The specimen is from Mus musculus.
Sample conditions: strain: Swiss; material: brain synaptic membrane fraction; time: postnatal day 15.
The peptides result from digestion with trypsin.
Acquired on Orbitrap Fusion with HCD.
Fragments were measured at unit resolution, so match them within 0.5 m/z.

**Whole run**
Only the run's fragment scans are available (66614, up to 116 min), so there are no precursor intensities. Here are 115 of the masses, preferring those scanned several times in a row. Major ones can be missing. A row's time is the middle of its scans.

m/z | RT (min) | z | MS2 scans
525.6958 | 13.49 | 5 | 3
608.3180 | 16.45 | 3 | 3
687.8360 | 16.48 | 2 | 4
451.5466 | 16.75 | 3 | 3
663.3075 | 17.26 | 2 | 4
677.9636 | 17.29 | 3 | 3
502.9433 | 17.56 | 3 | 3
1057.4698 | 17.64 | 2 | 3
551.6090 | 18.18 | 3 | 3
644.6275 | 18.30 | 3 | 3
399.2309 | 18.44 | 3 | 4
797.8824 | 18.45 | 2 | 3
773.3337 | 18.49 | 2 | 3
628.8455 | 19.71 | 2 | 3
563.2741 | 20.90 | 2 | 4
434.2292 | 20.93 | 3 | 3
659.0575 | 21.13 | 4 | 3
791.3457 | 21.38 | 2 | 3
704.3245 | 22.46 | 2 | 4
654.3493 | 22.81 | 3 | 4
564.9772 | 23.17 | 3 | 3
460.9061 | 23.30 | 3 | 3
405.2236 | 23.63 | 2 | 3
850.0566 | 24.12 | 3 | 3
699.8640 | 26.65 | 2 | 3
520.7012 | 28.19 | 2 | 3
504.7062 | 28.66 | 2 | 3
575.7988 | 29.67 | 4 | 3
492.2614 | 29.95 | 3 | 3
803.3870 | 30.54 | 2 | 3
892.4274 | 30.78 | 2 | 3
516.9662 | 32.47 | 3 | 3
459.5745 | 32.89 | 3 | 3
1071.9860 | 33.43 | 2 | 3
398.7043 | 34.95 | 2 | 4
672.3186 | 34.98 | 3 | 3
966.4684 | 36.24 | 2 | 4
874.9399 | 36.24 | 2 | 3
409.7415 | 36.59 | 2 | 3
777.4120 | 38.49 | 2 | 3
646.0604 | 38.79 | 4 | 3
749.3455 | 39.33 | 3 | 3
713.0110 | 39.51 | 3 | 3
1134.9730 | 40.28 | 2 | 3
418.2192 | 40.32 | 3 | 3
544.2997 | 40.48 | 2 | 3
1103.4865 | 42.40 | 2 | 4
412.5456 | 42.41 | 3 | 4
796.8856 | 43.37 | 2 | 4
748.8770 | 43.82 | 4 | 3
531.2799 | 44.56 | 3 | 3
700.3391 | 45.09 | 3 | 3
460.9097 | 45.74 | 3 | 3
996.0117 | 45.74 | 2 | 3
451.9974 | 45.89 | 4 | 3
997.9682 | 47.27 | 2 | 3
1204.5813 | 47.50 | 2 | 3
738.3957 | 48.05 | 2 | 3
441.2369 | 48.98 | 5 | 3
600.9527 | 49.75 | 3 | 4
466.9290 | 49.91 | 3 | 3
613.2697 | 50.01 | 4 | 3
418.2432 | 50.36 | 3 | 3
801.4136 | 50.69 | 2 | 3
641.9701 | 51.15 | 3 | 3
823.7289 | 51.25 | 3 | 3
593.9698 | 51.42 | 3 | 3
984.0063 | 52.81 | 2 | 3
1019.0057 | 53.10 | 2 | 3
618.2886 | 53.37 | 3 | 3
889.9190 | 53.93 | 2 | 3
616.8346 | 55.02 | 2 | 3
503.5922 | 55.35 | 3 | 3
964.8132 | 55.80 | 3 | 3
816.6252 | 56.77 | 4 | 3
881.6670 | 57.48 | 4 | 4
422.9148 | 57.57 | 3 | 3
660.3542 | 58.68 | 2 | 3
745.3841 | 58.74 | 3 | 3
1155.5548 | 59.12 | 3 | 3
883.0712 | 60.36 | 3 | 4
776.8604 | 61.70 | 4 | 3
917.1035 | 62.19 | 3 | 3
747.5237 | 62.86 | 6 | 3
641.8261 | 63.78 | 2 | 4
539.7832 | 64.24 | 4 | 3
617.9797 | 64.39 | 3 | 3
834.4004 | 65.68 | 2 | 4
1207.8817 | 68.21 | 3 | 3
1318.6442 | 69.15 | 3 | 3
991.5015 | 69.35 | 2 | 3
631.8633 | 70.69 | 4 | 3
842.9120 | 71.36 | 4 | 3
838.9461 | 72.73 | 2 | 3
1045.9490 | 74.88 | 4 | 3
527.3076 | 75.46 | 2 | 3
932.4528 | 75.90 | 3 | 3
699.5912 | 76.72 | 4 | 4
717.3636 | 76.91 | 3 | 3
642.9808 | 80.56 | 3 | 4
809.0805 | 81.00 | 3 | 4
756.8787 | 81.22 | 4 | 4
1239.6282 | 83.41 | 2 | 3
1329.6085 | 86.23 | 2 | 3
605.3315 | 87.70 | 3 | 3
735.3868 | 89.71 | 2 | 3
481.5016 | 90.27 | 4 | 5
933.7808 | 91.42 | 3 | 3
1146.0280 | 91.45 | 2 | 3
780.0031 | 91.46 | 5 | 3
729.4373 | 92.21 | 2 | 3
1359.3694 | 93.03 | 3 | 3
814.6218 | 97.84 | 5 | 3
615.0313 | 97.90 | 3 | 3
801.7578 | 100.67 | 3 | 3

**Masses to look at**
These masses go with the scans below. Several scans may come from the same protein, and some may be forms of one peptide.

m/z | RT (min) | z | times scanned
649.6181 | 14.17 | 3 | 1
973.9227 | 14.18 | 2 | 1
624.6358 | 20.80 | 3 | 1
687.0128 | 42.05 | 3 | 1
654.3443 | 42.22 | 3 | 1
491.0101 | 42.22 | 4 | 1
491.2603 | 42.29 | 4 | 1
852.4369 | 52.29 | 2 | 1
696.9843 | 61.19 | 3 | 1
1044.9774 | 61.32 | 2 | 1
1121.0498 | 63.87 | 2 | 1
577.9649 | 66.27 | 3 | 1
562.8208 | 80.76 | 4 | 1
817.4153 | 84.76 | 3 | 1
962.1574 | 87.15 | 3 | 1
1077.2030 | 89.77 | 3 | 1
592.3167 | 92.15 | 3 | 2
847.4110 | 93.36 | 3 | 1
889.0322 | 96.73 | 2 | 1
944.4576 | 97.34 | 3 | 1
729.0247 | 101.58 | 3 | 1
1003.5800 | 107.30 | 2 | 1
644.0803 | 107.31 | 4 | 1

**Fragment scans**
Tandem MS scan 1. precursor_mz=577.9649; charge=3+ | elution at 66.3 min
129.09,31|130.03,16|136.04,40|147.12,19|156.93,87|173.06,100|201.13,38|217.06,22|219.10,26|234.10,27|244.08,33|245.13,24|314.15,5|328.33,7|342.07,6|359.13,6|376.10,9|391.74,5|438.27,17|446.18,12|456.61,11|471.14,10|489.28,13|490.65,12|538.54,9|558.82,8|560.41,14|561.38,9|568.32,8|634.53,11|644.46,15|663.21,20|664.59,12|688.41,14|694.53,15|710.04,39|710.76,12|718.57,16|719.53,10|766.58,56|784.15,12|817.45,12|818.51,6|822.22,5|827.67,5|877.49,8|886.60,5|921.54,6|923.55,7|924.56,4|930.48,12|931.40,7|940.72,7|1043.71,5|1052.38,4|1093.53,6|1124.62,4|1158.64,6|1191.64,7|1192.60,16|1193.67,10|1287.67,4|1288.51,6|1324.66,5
Match: SLLMEDLLEKNPDSK (confidence 99%)
Ion assignments: 129.09 y1-H2O; 147.12 y1; 173.06 a2; 201.13 b2; 217.06 y2-NH3; 234.10 y2; 314.15 b3; 446.18 y4; 560.41 y5; 644.46 y11²⁺; 688.41 y6; 710.04 y12²⁺; 766.58 y13²⁺; 817.45 y7; 818.51 y7 iso1; 930.48 y8; 931.40 y8 iso1; 1043.71 y9; 1158.64 y10; 1287.67 y11

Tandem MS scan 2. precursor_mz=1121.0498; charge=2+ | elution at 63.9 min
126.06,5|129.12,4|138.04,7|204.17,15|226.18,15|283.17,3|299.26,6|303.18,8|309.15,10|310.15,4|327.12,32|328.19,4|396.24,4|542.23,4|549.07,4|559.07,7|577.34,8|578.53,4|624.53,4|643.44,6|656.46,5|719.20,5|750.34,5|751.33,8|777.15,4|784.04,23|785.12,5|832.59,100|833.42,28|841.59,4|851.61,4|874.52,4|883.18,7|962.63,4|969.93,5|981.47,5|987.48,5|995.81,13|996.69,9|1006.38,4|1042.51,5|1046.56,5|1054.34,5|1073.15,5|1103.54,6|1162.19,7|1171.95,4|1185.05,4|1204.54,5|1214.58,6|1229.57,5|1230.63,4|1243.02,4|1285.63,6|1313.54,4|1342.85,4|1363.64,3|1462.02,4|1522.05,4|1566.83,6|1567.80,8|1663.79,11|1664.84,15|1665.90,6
Match: SYPQTPPPSPSVDEPNMLVGK isolated at M+1 (confidence 90%)
Ion assignments: 129.12 y1-H2O; 204.17 y2; 303.18 y3; 577.34 b5; 578.53 b5 iso1; 656.46 b6-H2O; 784.04 y15²⁺; 832.59 y16²⁺; 883.18 y17²⁺; 995.81 y19²⁺; 1285.63 y12; 1566.83 y15; 1663.79 y16

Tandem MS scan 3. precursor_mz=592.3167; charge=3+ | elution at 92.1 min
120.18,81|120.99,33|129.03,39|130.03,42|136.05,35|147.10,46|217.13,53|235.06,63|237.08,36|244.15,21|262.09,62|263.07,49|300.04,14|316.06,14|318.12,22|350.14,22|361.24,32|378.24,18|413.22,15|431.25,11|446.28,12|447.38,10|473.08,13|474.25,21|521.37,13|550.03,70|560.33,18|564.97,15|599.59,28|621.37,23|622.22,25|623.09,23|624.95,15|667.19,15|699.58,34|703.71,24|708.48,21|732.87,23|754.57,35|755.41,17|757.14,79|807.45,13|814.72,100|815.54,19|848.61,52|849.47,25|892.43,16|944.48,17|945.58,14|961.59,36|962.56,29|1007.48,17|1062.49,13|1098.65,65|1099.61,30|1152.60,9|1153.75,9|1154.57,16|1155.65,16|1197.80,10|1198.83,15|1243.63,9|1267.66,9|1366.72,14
Match: FDDSLVHINIFLVDK (confidence 99%)
Ion assignments: 120.18 imm(F); 129.03 y1-H2O; 147.10 y1; 235.06 a2; 244.15 y2-H2O; 262.09 y2; 350.14 a3; 361.24 y3; 378.24 b3; 474.25 y4; 521.37 b9²⁺; 550.03 y9²⁺; 560.33 b5-H2O; 599.59 y10²⁺; 621.37 y5; 699.58 y12²⁺; 757.14 y13²⁺; 814.72 y14²⁺; 848.61 y7; 849.47 y7 iso1; 961.59 y8; 1098.65 y9; 1099.61 y9 iso1; 1154.57 b10; 1197.80 y10

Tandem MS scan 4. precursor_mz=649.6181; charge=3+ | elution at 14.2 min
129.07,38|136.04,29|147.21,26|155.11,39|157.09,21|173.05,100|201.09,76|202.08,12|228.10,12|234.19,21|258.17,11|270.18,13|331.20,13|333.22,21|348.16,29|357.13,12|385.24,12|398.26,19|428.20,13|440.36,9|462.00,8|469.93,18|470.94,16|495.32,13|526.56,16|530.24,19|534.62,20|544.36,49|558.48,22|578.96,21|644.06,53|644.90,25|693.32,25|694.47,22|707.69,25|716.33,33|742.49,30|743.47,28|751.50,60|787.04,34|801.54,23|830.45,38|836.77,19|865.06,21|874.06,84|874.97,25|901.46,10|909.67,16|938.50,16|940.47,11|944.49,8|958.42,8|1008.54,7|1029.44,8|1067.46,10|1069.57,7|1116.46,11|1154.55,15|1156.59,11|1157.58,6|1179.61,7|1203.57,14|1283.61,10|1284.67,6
Match: AESSASMESEHQEPVNSK (confidence 99%)
Ion assignments: 129.07 y1-H2O; 147.21 y1; 173.05 a2; 201.09 b2; 234.19 y2; 270.18 b3-H2O; 331.20 y3-NH3; 348.16 y3; 357.13 b4-H2O; 428.20 b5-H2O; 469.93 y8²⁺; 534.62 y9²⁺; 544.36 y5; 644.06 prec-H2O³⁺; 693.32 b13-H2O²⁺; 707.69 y12²⁺; 751.50 y13²⁺; 787.04 y14²⁺; 801.54 y7; 830.45 y15²⁺; 865.06 y16-H2O²⁺; 874.06 y16²⁺; 938.50 y8 or y17²⁺; 1067.46 y9; 1154.55 y10; 1283.61 y11; 1284.67 y11 iso1

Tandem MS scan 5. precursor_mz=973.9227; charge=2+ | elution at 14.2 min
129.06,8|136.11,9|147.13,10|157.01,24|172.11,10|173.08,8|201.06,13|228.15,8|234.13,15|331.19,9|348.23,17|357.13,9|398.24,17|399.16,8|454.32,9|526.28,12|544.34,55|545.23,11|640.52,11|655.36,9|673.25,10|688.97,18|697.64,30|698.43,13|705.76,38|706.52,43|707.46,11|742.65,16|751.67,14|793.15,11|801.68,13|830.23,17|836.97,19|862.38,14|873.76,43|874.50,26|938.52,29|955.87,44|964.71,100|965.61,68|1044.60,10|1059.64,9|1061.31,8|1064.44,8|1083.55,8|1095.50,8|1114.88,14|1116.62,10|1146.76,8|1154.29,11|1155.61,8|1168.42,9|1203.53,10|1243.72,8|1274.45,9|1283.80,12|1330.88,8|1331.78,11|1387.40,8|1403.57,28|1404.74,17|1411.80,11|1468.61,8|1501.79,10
The same neutral mass as scan 4, at another charge and at about the same time. Recurring here: scan 4's b2, y1, y2, y3, y5 and y16²⁺.
Match: AESSASMESEHQEPVNSK (confidence 99%)
Ion assignments: 129.06 y1-H2O; 147.13 y1; 201.06 b2; 234.13 y2; 331.19 y3-NH3; 348.23 y3; 357.13 b4-H2O; 526.28 y5-H2O; 544.34 y5; 545.23 y5 iso1; 655.36 y6-H2O; 673.25 y6; 862.38 b9-H2O; 873.76 y16²⁺; 938.52 y8; 964.71 prec-H2O²⁺; 1274.45 b12; 1403.57 b13; 1404.74 b13 iso1; 1501.79 y13

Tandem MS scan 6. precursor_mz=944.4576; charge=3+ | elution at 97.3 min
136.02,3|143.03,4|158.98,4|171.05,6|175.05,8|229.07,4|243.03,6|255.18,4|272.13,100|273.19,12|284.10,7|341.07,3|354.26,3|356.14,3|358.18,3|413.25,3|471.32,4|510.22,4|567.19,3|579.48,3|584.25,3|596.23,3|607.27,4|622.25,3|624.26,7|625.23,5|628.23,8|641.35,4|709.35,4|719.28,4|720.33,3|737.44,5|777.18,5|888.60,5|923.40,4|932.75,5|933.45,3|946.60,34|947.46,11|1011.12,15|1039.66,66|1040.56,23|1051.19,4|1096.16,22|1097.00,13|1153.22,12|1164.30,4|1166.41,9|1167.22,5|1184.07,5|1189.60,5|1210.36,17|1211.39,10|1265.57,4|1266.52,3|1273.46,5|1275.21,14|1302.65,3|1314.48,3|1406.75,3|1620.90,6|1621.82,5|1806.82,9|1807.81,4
Match: GLLENNLGEPIEDFMRPYDLQDPR (confidence 99%)
Ion assignments: 136.02 imm(Y); 143.03 a2; 171.05 b2; 175.05 y1; 255.18 y2-NH3; 272.13 y2; 284.10 b3; 413.25 b4; 510.22 b5-NH3; 624.26 b6-NH3; 628.23 y5; 641.35 b6; 719.28 y11²⁺; 923.40 b9-NH3; 946.60 y15²⁺; 1011.12 y16²⁺; 1039.66 y17²⁺; 1096.16 y18²⁺; 1153.22 y19²⁺; 1210.36 y20²⁺; 1265.57 y21-H2O²⁺; 1273.46 y10-NH3

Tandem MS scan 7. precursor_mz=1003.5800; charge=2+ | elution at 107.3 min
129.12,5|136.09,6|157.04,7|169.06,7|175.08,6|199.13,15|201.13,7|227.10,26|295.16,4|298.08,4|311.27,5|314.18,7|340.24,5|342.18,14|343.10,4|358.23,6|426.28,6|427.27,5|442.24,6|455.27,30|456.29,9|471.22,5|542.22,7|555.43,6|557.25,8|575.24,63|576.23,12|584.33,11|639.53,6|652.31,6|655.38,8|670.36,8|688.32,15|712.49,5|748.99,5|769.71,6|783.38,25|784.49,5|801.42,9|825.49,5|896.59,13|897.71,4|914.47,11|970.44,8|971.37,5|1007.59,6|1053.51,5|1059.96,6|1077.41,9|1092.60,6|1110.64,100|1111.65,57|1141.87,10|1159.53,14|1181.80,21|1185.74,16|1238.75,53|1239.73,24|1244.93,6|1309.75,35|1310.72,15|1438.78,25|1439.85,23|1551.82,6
Match: ILLDIEAGAPVLLIPESSR (confidence 99%)
Ion assignments: 157.04 y1-H2O; 175.08 y1; 199.13 a2; 227.10 b2; 340.24 b3; 455.27 b4; 456.29 b4 iso1; 557.25 y5-H2O; 575.24 y5; 576.23 y5 iso1; 655.38 y13²⁺; 670.36 y6-H2O; 688.32 y6; 783.38 y7-H2O; 801.42 y7; 825.49 b8; 896.59 b9; 897.71 b9 iso1; 914.47 y8; 1110.64 y10; 1111.65 y10 iso1; 1181.80 y11; 1238.75 y12; 1239.73 y12 iso1; 1309.75 y13; 1310.72 y13 iso1; 1438.78 y14; 1439.85 y14 iso1; 1551.82 y15

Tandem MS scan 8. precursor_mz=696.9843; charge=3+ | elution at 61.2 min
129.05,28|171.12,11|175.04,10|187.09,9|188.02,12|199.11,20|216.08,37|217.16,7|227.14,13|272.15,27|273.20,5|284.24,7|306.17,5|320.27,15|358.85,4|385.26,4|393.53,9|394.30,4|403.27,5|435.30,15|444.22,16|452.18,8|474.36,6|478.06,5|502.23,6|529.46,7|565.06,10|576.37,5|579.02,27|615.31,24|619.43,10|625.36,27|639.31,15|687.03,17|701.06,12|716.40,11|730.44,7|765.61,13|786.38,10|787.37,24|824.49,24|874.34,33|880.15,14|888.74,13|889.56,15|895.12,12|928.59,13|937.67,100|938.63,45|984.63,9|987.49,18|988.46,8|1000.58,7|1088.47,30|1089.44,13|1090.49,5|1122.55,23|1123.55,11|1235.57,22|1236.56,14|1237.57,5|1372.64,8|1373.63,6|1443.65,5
Match: TNPEGFAHFTLSGDYYNR (confidence 99%)
Ion assignments: 175.04 y1; 188.02 a2; 199.11 b2-NH3; 216.08 b2; 272.15 y2-NH3; 452.18 y3; 615.31 y4; 625.36 y16³⁺; 687.03 y11²⁺; 730.44 y5; 787.37 y6; 824.49 y14²⁺; 874.34 y7; 888.74 y15²⁺; 928.59 y16-H2O²⁺; 937.67 y16²⁺; 987.49 y8; 988.46 y8 iso1; 1088.47 y9; 1089.44 y9 iso1; 1235.57 y10; 1236.56 y10 iso1; 1372.64 y11; 1373.63 y11 iso1; 1443.65 y12

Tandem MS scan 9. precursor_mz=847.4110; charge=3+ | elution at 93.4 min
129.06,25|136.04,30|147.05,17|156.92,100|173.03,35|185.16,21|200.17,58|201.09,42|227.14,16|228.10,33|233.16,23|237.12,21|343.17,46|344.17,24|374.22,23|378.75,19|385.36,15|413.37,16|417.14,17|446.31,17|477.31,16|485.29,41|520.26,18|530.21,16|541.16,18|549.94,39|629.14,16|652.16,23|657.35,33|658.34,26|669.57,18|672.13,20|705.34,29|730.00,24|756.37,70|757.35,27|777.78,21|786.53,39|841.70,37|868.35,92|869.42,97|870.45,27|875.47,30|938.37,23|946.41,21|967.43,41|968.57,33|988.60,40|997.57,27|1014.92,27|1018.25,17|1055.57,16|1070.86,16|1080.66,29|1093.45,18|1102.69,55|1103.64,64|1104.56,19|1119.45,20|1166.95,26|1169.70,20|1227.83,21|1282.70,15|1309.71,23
Match: HVYEQVLQTMDNLVYSEDLNK isolated at M+2 (confidence 99%)
Ion assignments: 129.06 y1-H2O; 136.04 imm(Y); 147.05 y1; 237.12 b2; 374.22 y3; 378.75 b6²⁺; 549.94 b9²⁺; 657.35 b5; 705.34 y6; 730.00 b12²⁺; 756.37 b6; 757.35 b6 iso1; 786.53 b13²⁺; 868.35 y7; 869.42 b7; 870.45 b7 iso1; 967.43 y8; 997.57 b8; 1309.71 y11

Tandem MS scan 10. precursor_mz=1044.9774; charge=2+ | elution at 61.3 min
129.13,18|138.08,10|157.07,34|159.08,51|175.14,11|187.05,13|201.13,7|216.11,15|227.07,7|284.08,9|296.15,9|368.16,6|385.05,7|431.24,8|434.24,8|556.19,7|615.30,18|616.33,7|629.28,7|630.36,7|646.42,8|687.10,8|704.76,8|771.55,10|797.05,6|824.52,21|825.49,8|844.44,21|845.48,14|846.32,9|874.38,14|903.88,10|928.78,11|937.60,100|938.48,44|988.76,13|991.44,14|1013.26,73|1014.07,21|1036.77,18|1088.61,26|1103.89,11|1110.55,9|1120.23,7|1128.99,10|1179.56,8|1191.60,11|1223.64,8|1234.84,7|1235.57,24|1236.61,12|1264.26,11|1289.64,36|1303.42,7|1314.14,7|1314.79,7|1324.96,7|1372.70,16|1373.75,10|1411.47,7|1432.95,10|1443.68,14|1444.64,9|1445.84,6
The same neutral mass as scan 8, at another charge and at about the same time. Shared peaks include that scan's y7, y9, y10, y11, y11²⁺, y12, y14²⁺ and y16²⁺.
Match: TNPEGFAHFTLSGDYYNR (confidence 99%)
Ion assignments: 157.07 y1-H2O; 175.14 y1; 216.11 b2; 296.15 b3-NH3; 434.24 y3-H2O; 615.30 y4; 616.33 y4 iso1; 629.28 b6-NH3; 646.42 b6; 687.10 y11²⁺; 824.52 y14²⁺; 874.38 y7; 937.60 y16²⁺; 1088.61 y9; 1235.57 y10; 1236.61 y10 iso1; 1372.70 y11; 1373.75 y11 iso1; 1443.68 y12; 1444.64 y12 iso1

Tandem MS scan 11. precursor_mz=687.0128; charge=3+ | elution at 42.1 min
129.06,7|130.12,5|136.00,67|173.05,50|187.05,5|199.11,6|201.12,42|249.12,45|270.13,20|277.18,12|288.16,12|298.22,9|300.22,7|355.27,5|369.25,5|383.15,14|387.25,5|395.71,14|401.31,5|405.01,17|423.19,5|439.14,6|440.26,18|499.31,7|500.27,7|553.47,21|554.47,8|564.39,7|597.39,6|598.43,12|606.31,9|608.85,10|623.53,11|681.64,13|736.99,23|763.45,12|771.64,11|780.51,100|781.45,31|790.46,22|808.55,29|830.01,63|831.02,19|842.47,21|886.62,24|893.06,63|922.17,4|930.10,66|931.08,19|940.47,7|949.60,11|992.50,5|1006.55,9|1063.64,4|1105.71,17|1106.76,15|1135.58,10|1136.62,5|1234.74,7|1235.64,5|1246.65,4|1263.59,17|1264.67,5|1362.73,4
Match: SLSLVSSSSRDNPGTMPAPR (confidence 90%)
Ion assignments: 173.05 a2; 201.12 b2; 270.13 b3-H2O; 288.16 b3; 383.15 b4-H2O; 401.31 b4; 423.19 y4-NH3; 440.26 y4; 597.39 y11-H2O²⁺; 606.31 y11²⁺; 736.99 y14²⁺; 771.64 y15-H2O²⁺; 780.51 y15²⁺; 808.55 y8-H2O; 830.01 y16²⁺; 886.62 y17²⁺; 930.10 y18²⁺; 940.47 y9

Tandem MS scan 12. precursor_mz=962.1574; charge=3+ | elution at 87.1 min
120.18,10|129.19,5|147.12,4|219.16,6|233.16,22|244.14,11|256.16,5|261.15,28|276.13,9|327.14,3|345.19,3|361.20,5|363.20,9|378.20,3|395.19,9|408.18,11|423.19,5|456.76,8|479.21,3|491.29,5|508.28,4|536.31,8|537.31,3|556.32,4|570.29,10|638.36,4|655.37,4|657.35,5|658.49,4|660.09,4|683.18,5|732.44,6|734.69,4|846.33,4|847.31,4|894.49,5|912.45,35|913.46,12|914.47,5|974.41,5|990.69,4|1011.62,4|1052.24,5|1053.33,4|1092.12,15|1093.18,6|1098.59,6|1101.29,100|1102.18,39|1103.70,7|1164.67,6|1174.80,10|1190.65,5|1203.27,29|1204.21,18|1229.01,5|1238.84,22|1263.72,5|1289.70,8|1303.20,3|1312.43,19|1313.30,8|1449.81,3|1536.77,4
Match: FLFAGFPGTFSLQDKESVPSASPAGTPK isolated at M+1 (confidence 99%)
Ion assignments: 120.18 imm(F); 147.12 y1; 233.16 a2; 244.14 y2; 261.15 b2; 327.14 y3-H2O; 345.19 y3; 408.18 b3; 456.76 y10²⁺; 479.21 b4; 508.28 a5; 536.31 b5; 537.31 b5 iso1; 570.29 y6; 655.37 a6; 657.35 y7; 894.49 y10-H2O; 912.45 y10; 913.46 y10 iso1; 1011.62 y11; 1092.12 y22-H2O²⁺; 1098.59 y12; 1101.29 y22²⁺; 1174.80 y23²⁺; 1203.27 y24²⁺; 1238.84 y25²⁺; 1303.20 y26-H2O²⁺; 1312.43 y26²⁺

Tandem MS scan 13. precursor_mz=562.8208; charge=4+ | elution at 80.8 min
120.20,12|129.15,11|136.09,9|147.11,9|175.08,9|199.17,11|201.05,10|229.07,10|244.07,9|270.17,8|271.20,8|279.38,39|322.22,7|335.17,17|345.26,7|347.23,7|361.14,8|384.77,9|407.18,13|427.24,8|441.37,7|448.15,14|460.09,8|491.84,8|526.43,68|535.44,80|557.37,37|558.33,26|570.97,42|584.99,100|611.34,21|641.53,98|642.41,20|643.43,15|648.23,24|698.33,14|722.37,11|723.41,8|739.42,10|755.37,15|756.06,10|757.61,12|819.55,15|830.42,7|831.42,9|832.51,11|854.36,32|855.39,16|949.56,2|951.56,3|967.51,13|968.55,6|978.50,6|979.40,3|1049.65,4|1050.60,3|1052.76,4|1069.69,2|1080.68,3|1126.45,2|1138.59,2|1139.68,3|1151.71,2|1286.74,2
Match: RRLDINITSVLIDQYISTK (confidence 99%)
Ion assignments: 129.15 a1 or y1-H2O; 136.09 imm(Y); 147.11 y1; 271.20 b4²⁺; 335.17 y3; 384.77 b6²⁺; 441.37 b7²⁺; 448.15 y4; 491.84 b8²⁺; 526.43 b9-H2O²⁺; 535.44 b9²⁺; 584.99 b10²⁺; 611.34 y5; 641.53 b11²⁺; 698.33 y18³⁺ or b12²⁺; 722.37 y6-NH3; 739.42 y6; 755.37 b13²⁺; 819.55 b14²⁺; 854.36 y7; 855.39 y7 iso1; 949.56 y8-H2O; 967.51 y8; 1069.69 b9; 1080.68 y9; 1151.71 b10-NH3

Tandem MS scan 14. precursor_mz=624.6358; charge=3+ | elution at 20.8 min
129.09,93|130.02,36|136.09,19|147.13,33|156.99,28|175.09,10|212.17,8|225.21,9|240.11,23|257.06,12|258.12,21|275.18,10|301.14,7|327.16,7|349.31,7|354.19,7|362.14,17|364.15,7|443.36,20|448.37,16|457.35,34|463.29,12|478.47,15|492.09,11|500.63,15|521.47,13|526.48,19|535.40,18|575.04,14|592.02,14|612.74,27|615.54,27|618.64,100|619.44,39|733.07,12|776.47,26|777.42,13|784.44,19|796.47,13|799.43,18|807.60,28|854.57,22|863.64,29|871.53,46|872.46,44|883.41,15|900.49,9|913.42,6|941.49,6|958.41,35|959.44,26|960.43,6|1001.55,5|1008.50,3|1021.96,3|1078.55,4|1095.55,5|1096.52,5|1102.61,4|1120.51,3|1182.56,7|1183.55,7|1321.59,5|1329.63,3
Match: KENGLFSHSSFSSTSQK isolated at M+1 (confidence 95%)
Ion assignments: 129.09 y1-H2O; 147.13 y1; 240.11 b2-H2O; 258.12 b2; 275.18 y2; 354.19 b3-H2O; 362.14 y3; 448.37 b8-H2O²⁺; 457.35 b8²⁺; 463.29 y4; 500.63 b9²⁺ or y14³⁺; 535.40 b10-H2O²⁺; 592.02 y11²⁺; 618.64 prec-H2O³⁺; 776.47 b7; 777.42 b7 iso1; 784.44 y7; 807.60 y15²⁺; 871.53 y8; 913.42 b8; 941.49 y9-NH3; 958.41 y9; 959.44 y9 iso1; 1078.55 y10-NH3; 1095.55 y10; 1182.56 y11; 1321.59 b12; 1329.63 y12

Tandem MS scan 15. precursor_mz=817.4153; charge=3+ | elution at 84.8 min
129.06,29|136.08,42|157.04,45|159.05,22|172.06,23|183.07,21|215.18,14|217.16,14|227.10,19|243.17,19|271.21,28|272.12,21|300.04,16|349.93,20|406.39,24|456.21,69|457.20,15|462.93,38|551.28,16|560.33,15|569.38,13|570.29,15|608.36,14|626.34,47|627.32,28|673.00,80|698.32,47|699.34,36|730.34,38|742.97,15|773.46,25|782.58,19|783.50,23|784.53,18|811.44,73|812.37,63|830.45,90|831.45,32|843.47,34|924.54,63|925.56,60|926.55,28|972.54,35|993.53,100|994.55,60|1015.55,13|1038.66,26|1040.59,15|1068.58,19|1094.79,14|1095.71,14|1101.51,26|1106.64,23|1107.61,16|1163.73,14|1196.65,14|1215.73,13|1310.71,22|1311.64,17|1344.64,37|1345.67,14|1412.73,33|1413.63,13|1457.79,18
Match: TREPFVLEENEIYGFGLPSPR (confidence 99%)
Ion assignments: 136.08 imm(Y); 157.04 y1-H2O; 456.21 y4; 457.20 y4 iso1; 551.28 y5-H2O or b9²⁺; 569.38 y5; 608.36 b10²⁺ or y6-H2O; 626.34 y6; 673.00 b11²⁺; 730.34 b6; 773.46 y7; 830.45 y8; 831.45 y8 iso1; 843.47 b7; 972.54 b8; 993.53 y9; 994.55 y9 iso1; 1101.51 b9; 1106.64 y10; 1107.61 y10 iso1; 1215.73 b10; 1344.64 b11; 1345.67 b11 iso1; 1457.79 b12

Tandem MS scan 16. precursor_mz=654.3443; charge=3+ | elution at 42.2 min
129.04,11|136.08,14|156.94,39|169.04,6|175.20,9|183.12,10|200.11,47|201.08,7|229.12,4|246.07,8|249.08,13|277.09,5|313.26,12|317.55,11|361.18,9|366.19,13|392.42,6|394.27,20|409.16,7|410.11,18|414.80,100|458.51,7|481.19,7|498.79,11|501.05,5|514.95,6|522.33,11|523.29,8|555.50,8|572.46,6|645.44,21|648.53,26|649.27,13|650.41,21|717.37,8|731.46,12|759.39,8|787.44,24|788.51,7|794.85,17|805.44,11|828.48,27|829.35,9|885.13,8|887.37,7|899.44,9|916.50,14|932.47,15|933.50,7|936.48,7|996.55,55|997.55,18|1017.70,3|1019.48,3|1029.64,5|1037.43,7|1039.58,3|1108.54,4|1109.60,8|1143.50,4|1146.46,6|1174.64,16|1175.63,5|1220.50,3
Match: TRSTASLTNLEHQIYAR (confidence 99%)
Ion assignments: 136.08 imm(Y); 175.20 y1; 229.12 y2-NH3; 246.07 y2; 394.27 y6²⁺; 409.16 y3; 522.33 y4; 572.46 y9²⁺; 648.53 prec-H2O³⁺; 650.41 y5; 717.37 b7; 787.44 y6; 788.51 y6 iso1; 885.13 b16-H2O²⁺; 899.44 y7-NH3; 916.50 y7; 932.47 b9; 933.50 b9 iso1; 1029.64 y8; 1143.50 y9; 1174.64 b11; 1175.63 b11 iso1

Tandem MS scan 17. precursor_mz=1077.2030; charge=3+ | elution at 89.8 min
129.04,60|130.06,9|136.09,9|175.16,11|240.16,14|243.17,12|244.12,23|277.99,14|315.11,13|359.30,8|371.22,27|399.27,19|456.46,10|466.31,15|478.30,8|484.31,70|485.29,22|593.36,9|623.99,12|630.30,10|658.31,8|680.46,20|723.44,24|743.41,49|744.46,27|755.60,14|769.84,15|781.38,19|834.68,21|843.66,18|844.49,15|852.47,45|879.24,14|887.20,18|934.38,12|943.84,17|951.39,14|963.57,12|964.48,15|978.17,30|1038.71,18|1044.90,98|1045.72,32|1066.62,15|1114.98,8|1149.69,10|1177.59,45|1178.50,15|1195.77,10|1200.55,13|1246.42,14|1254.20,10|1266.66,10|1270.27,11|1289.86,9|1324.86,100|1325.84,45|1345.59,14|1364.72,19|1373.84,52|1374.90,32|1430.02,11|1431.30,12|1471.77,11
Match: LEKIPIERESELTFSLS(ph)PDELGTSSIMK (confidence 85%)
Ion assignments: 129.04 y1-H2O; 243.17 b2; 371.22 b3; 466.31 b4-H2O; 478.30 y4; 484.31 b4; 485.29 b4 iso1; 680.46 y13-H3PO4²⁺; 723.44 y7; 769.84 b13²⁺; 834.68 b14-H2O²⁺; 843.66 b14²⁺; 887.20 b15²⁺; 943.84 b16²⁺; 978.17 b17-H3PO4²⁺; 1044.90 prec-H3PO4³⁺; 1066.62 b18-H2O²⁺; 1177.59 y11; 1178.50 y11 iso1; 1195.77 b10; 1254.20 b21²⁺; 1364.72 y24-H2O²⁺; 1373.84 y24²⁺

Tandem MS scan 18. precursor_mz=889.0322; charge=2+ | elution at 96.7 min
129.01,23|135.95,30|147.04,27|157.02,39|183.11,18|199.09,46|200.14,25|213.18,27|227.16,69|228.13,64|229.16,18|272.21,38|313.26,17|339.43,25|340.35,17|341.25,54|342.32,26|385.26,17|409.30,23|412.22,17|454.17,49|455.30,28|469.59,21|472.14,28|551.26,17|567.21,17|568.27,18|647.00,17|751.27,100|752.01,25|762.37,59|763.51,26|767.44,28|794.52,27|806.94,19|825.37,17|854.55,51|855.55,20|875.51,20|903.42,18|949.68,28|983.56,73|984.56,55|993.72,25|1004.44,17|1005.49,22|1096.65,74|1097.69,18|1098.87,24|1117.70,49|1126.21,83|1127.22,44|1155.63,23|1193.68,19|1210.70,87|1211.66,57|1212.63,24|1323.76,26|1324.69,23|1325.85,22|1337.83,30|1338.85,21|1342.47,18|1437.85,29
Match: LILNINIESPVVSIPR (confidence 99%)
Ion assignments: 157.02 y1-H2O; 199.09 a2; 227.16 b2; 272.21 y2; 385.26 y3; 454.17 b4; 767.44 y7; 794.52 b7; 854.55 y8; 855.55 y8 iso1; 983.56 y9; 984.56 y9 iso1; 1096.65 y10; 1097.69 y10 iso1; 1193.68 y11-NH3; 1210.70 y11; 1211.66 y11 iso1; 1323.76 y12; 1324.69 y12 iso1; 1437.85 y13

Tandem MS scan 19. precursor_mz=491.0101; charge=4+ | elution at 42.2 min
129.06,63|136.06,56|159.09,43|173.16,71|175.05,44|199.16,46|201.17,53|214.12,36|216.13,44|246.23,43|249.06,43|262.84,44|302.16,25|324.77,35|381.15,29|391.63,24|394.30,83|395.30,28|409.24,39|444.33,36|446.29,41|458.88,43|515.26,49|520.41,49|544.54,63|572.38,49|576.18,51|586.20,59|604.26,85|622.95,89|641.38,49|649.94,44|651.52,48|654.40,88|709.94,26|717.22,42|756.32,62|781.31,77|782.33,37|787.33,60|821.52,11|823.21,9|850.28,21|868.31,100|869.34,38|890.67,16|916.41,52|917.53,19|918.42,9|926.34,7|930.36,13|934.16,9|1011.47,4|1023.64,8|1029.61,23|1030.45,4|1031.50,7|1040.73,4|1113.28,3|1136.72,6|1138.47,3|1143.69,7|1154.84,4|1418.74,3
The same neutral mass as scan 16, in a different charge state and at about the same time. Shared peaks include scan 16's y2, y3, y6, y6²⁺, y7, y8, y9 and y9²⁺.
Match: TRSTASLTNLEHQIYAR (confidence 99%)
Ion assignments: 136.06 imm(Y); 173.16 b3²⁺; 175.05 y1; 246.23 y2; 394.30 y6²⁺; 409.24 y3; 446.29 b4; 458.88 y7²⁺; 515.26 y8²⁺; 572.38 y9²⁺; 586.20 b6-H2O; 604.26 b6; 622.95 y10²⁺; 717.22 b7; 787.33 y6; 916.41 y7; 917.53 y7 iso1; 930.36 y16²⁺; 1011.47 y8-H2O; 1029.61 y8; 1030.45 y8 iso1; 1143.69 y9

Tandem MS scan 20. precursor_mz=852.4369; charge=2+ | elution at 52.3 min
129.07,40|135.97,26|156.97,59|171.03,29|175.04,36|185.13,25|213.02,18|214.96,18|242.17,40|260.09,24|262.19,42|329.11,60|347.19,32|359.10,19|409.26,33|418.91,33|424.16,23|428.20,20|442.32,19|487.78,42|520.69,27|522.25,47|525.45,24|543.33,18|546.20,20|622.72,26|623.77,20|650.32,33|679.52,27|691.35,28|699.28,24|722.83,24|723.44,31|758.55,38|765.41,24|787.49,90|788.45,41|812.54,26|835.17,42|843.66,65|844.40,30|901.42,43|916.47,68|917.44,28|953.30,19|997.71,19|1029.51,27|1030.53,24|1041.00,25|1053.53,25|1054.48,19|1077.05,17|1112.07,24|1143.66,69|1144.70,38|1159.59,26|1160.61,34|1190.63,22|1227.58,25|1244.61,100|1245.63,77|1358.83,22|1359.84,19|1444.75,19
Compared with scan 16, this peptide measures about 257.15 Da lighter. Shared peaks include scan 16's y1, y3, y4, y5, y6, y7, y8 and y9.
Match: STASLTNLEHQIYAR (confidence 99%)
Ion assignments: 135.97 imm(Y); 171.03 b2-H2O; 175.04 y1; 242.17 b3-H2O; 260.09 b3; 329.11 b4-H2O; 347.19 b4; 409.26 y3; 442.32 b5-H2O; 522.25 y4; 543.33 b6-H2O; 650.32 y5; 679.52 y11²⁺; 722.83 y12²⁺; 758.55 y13²⁺; 765.41 b14²⁺; 787.49 y6; 843.66 prec-H2O²⁺; 844.40 prec-NH3²⁺; 916.47 y7; 1029.51 y8; 1143.66 y9; 1144.70 y9 iso1; 1227.58 y10-NH3; 1244.61 y10; 1245.63 y10 iso1; 1444.75 y12

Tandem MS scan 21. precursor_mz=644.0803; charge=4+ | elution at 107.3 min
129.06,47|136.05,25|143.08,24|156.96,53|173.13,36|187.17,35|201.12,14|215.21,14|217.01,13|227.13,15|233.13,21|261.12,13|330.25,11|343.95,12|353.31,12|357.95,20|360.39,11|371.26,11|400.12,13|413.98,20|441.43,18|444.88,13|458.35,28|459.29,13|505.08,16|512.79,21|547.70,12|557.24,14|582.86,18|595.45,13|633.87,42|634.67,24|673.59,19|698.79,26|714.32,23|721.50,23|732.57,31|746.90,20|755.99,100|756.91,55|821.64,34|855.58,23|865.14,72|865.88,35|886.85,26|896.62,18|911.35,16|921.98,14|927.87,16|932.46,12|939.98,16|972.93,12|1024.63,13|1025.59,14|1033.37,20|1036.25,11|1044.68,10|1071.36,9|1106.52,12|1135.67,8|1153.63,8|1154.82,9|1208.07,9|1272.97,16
Match: FLKELTLSMDELEENFRSMLK (confidence 99%)
Ion assignments: 129.06 y1-H2O; 233.13 a2; 261.12 b2; 371.26 b3-H2O; 633.87 y10²⁺; 698.79 y11²⁺; 732.57 b6; 755.99 y12²⁺; 821.64 y13²⁺; 865.14 y14²⁺; 932.46 b8; 1024.63 y8; 1135.67 y9-H2O; 1153.63 y9

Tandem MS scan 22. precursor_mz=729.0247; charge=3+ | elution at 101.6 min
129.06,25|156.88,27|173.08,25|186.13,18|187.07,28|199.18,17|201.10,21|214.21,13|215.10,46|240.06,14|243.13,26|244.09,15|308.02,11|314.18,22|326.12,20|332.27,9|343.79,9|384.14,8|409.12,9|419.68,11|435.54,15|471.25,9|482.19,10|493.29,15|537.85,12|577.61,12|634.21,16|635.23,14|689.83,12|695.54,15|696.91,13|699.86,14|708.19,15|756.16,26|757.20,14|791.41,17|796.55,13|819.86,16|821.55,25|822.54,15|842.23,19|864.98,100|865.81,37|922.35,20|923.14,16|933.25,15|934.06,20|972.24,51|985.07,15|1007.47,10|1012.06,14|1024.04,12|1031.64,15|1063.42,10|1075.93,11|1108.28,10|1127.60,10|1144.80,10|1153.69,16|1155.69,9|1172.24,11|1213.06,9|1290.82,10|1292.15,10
Compared with scan 21, this peptide measures about 388.24 Da lighter. Recurring here: that scan's y9, y12²⁺, y13²⁺ and y14²⁺.
Match: ELTLSMDELEENFRSMLK (confidence 99%)
Ion assignments: 129.06 y1-H2O; 215.10 a2; 243.13 b2; 326.12 b3-H2O; 577.61 y9²⁺; 634.21 y5 or y10²⁺; 756.16 y12²⁺; 821.55 y13²⁺; 864.98 y14²⁺; 972.24 y16²⁺; 1007.47 y8-NH3; 1153.69 y9

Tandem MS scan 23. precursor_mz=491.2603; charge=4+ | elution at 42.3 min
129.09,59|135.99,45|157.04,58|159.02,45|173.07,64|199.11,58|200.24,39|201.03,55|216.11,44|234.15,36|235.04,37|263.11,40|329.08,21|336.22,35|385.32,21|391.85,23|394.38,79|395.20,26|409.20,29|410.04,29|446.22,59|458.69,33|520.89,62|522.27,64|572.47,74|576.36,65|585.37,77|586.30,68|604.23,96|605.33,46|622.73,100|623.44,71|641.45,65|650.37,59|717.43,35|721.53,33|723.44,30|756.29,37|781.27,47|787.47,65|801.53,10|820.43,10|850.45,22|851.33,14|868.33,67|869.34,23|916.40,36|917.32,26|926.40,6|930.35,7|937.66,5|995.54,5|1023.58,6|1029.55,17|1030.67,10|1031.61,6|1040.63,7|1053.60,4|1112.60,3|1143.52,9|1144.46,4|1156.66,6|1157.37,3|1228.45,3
Match: TRSTASLTNLEHQIYAR isolated at M+1 (confidence 99%)
Ion assignments: 135.99 imm(Y); 157.04 y1-H2O; 173.07 b3²⁺; 394.38 y6²⁺; 409.20 y3; 446.22 b4; 522.27 y4; 572.47 y9²⁺; 604.23 b6; 605.33 b6 iso1; 622.73 y10²⁺; 650.37 y5; 717.43 b7; 787.47 y6; 916.40 y7; 917.32 y7 iso1; 930.35 y16²⁺; 1029.55 y8; 1030.67 y8 iso1; 1143.52 y9; 1144.46 y9 iso1; 1156.66 b11-H2O

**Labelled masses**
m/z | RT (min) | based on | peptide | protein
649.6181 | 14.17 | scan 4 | AESSASMESEHQEPVNSK | Vps13d
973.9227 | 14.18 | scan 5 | AESSASMESEHQEPVNSK | Vps13d
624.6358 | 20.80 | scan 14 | KENGLFSHSSFSSTSQK isolated at M+1 | Vps13d
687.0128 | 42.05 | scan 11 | SLSLVSSSSRDNPGTMPAPR | Vps13d
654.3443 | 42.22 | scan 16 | TRSTASLTNLEHQIYAR | Vps13d
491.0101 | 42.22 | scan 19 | TRSTASLTNLEHQIYAR | Vps13d
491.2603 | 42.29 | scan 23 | TRSTASLTNLEHQIYAR isolated at M+1 | Vps13d
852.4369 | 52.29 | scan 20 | STASLTNLEHQIYAR | Vps13d
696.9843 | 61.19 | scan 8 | TNPEGFAHFTLSGDYYNR | Vps13d
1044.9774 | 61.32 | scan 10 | TNPEGFAHFTLSGDYYNR | Vps13d
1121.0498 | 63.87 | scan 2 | SYPQTPPPSPSVDEPNMLVGK isolated at M+1 | Vps13d
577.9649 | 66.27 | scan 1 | SLLMEDLLEKNPDSK | Vps13d
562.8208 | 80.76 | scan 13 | RRLDINITSVLIDQYISTK | Vps13d
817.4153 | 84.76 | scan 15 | TREPFVLEENEIYGFGLPSPR | Vps13d
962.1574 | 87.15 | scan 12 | FLFAGFPGTFSLQDKESVPSASPAGTPK isolated at M+1 | Vps13d
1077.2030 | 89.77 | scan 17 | LEKIPIERESELTFSLS(ph)PDELGTSSIMK | Vps13d
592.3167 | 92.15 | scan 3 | FDDSLVHINIFLVDK | Vps13d
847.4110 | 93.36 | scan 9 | HVYEQVLQTMDNLVYSEDLNK isolated at M+2 | Vps13d
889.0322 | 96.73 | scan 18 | LILNINIESPVVSIPR | Vps13d
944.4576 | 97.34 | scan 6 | GLLENNLGEPIEDFMRPYDLQDPR | Vps13d
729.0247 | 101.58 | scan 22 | ELTLSMDELEENFRSMLK | Vps13d
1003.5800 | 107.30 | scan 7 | ILLDIEAGAPVLLIPESSR | Vps13d
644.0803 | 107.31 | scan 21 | FLKELTLSMDELEENFRSMLK | Vps13d

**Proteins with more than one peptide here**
- Scans 1, 2, 3, 4, 5, 6, 7, 8, 9, 10, 11, 12, 13, 14, 15, 16, 17, 18, 19, 20, 21, 22 and 23: 19 peptides of Vacuolar protein sorting 13D (Vps13d, B1ART2). These scans cover residues 1300-1320, 1350-1370, 1376-1391, 1498-1525, 1541-1561, 1590-1606, 1671-1685, 1758-1778, 1781-1795, 1858-1875, 2023-2041, 2059-2086, 2250-2273, 2682-2701, 2743-2760, 2799-2817 and 2860-2876 of its 4390 residues.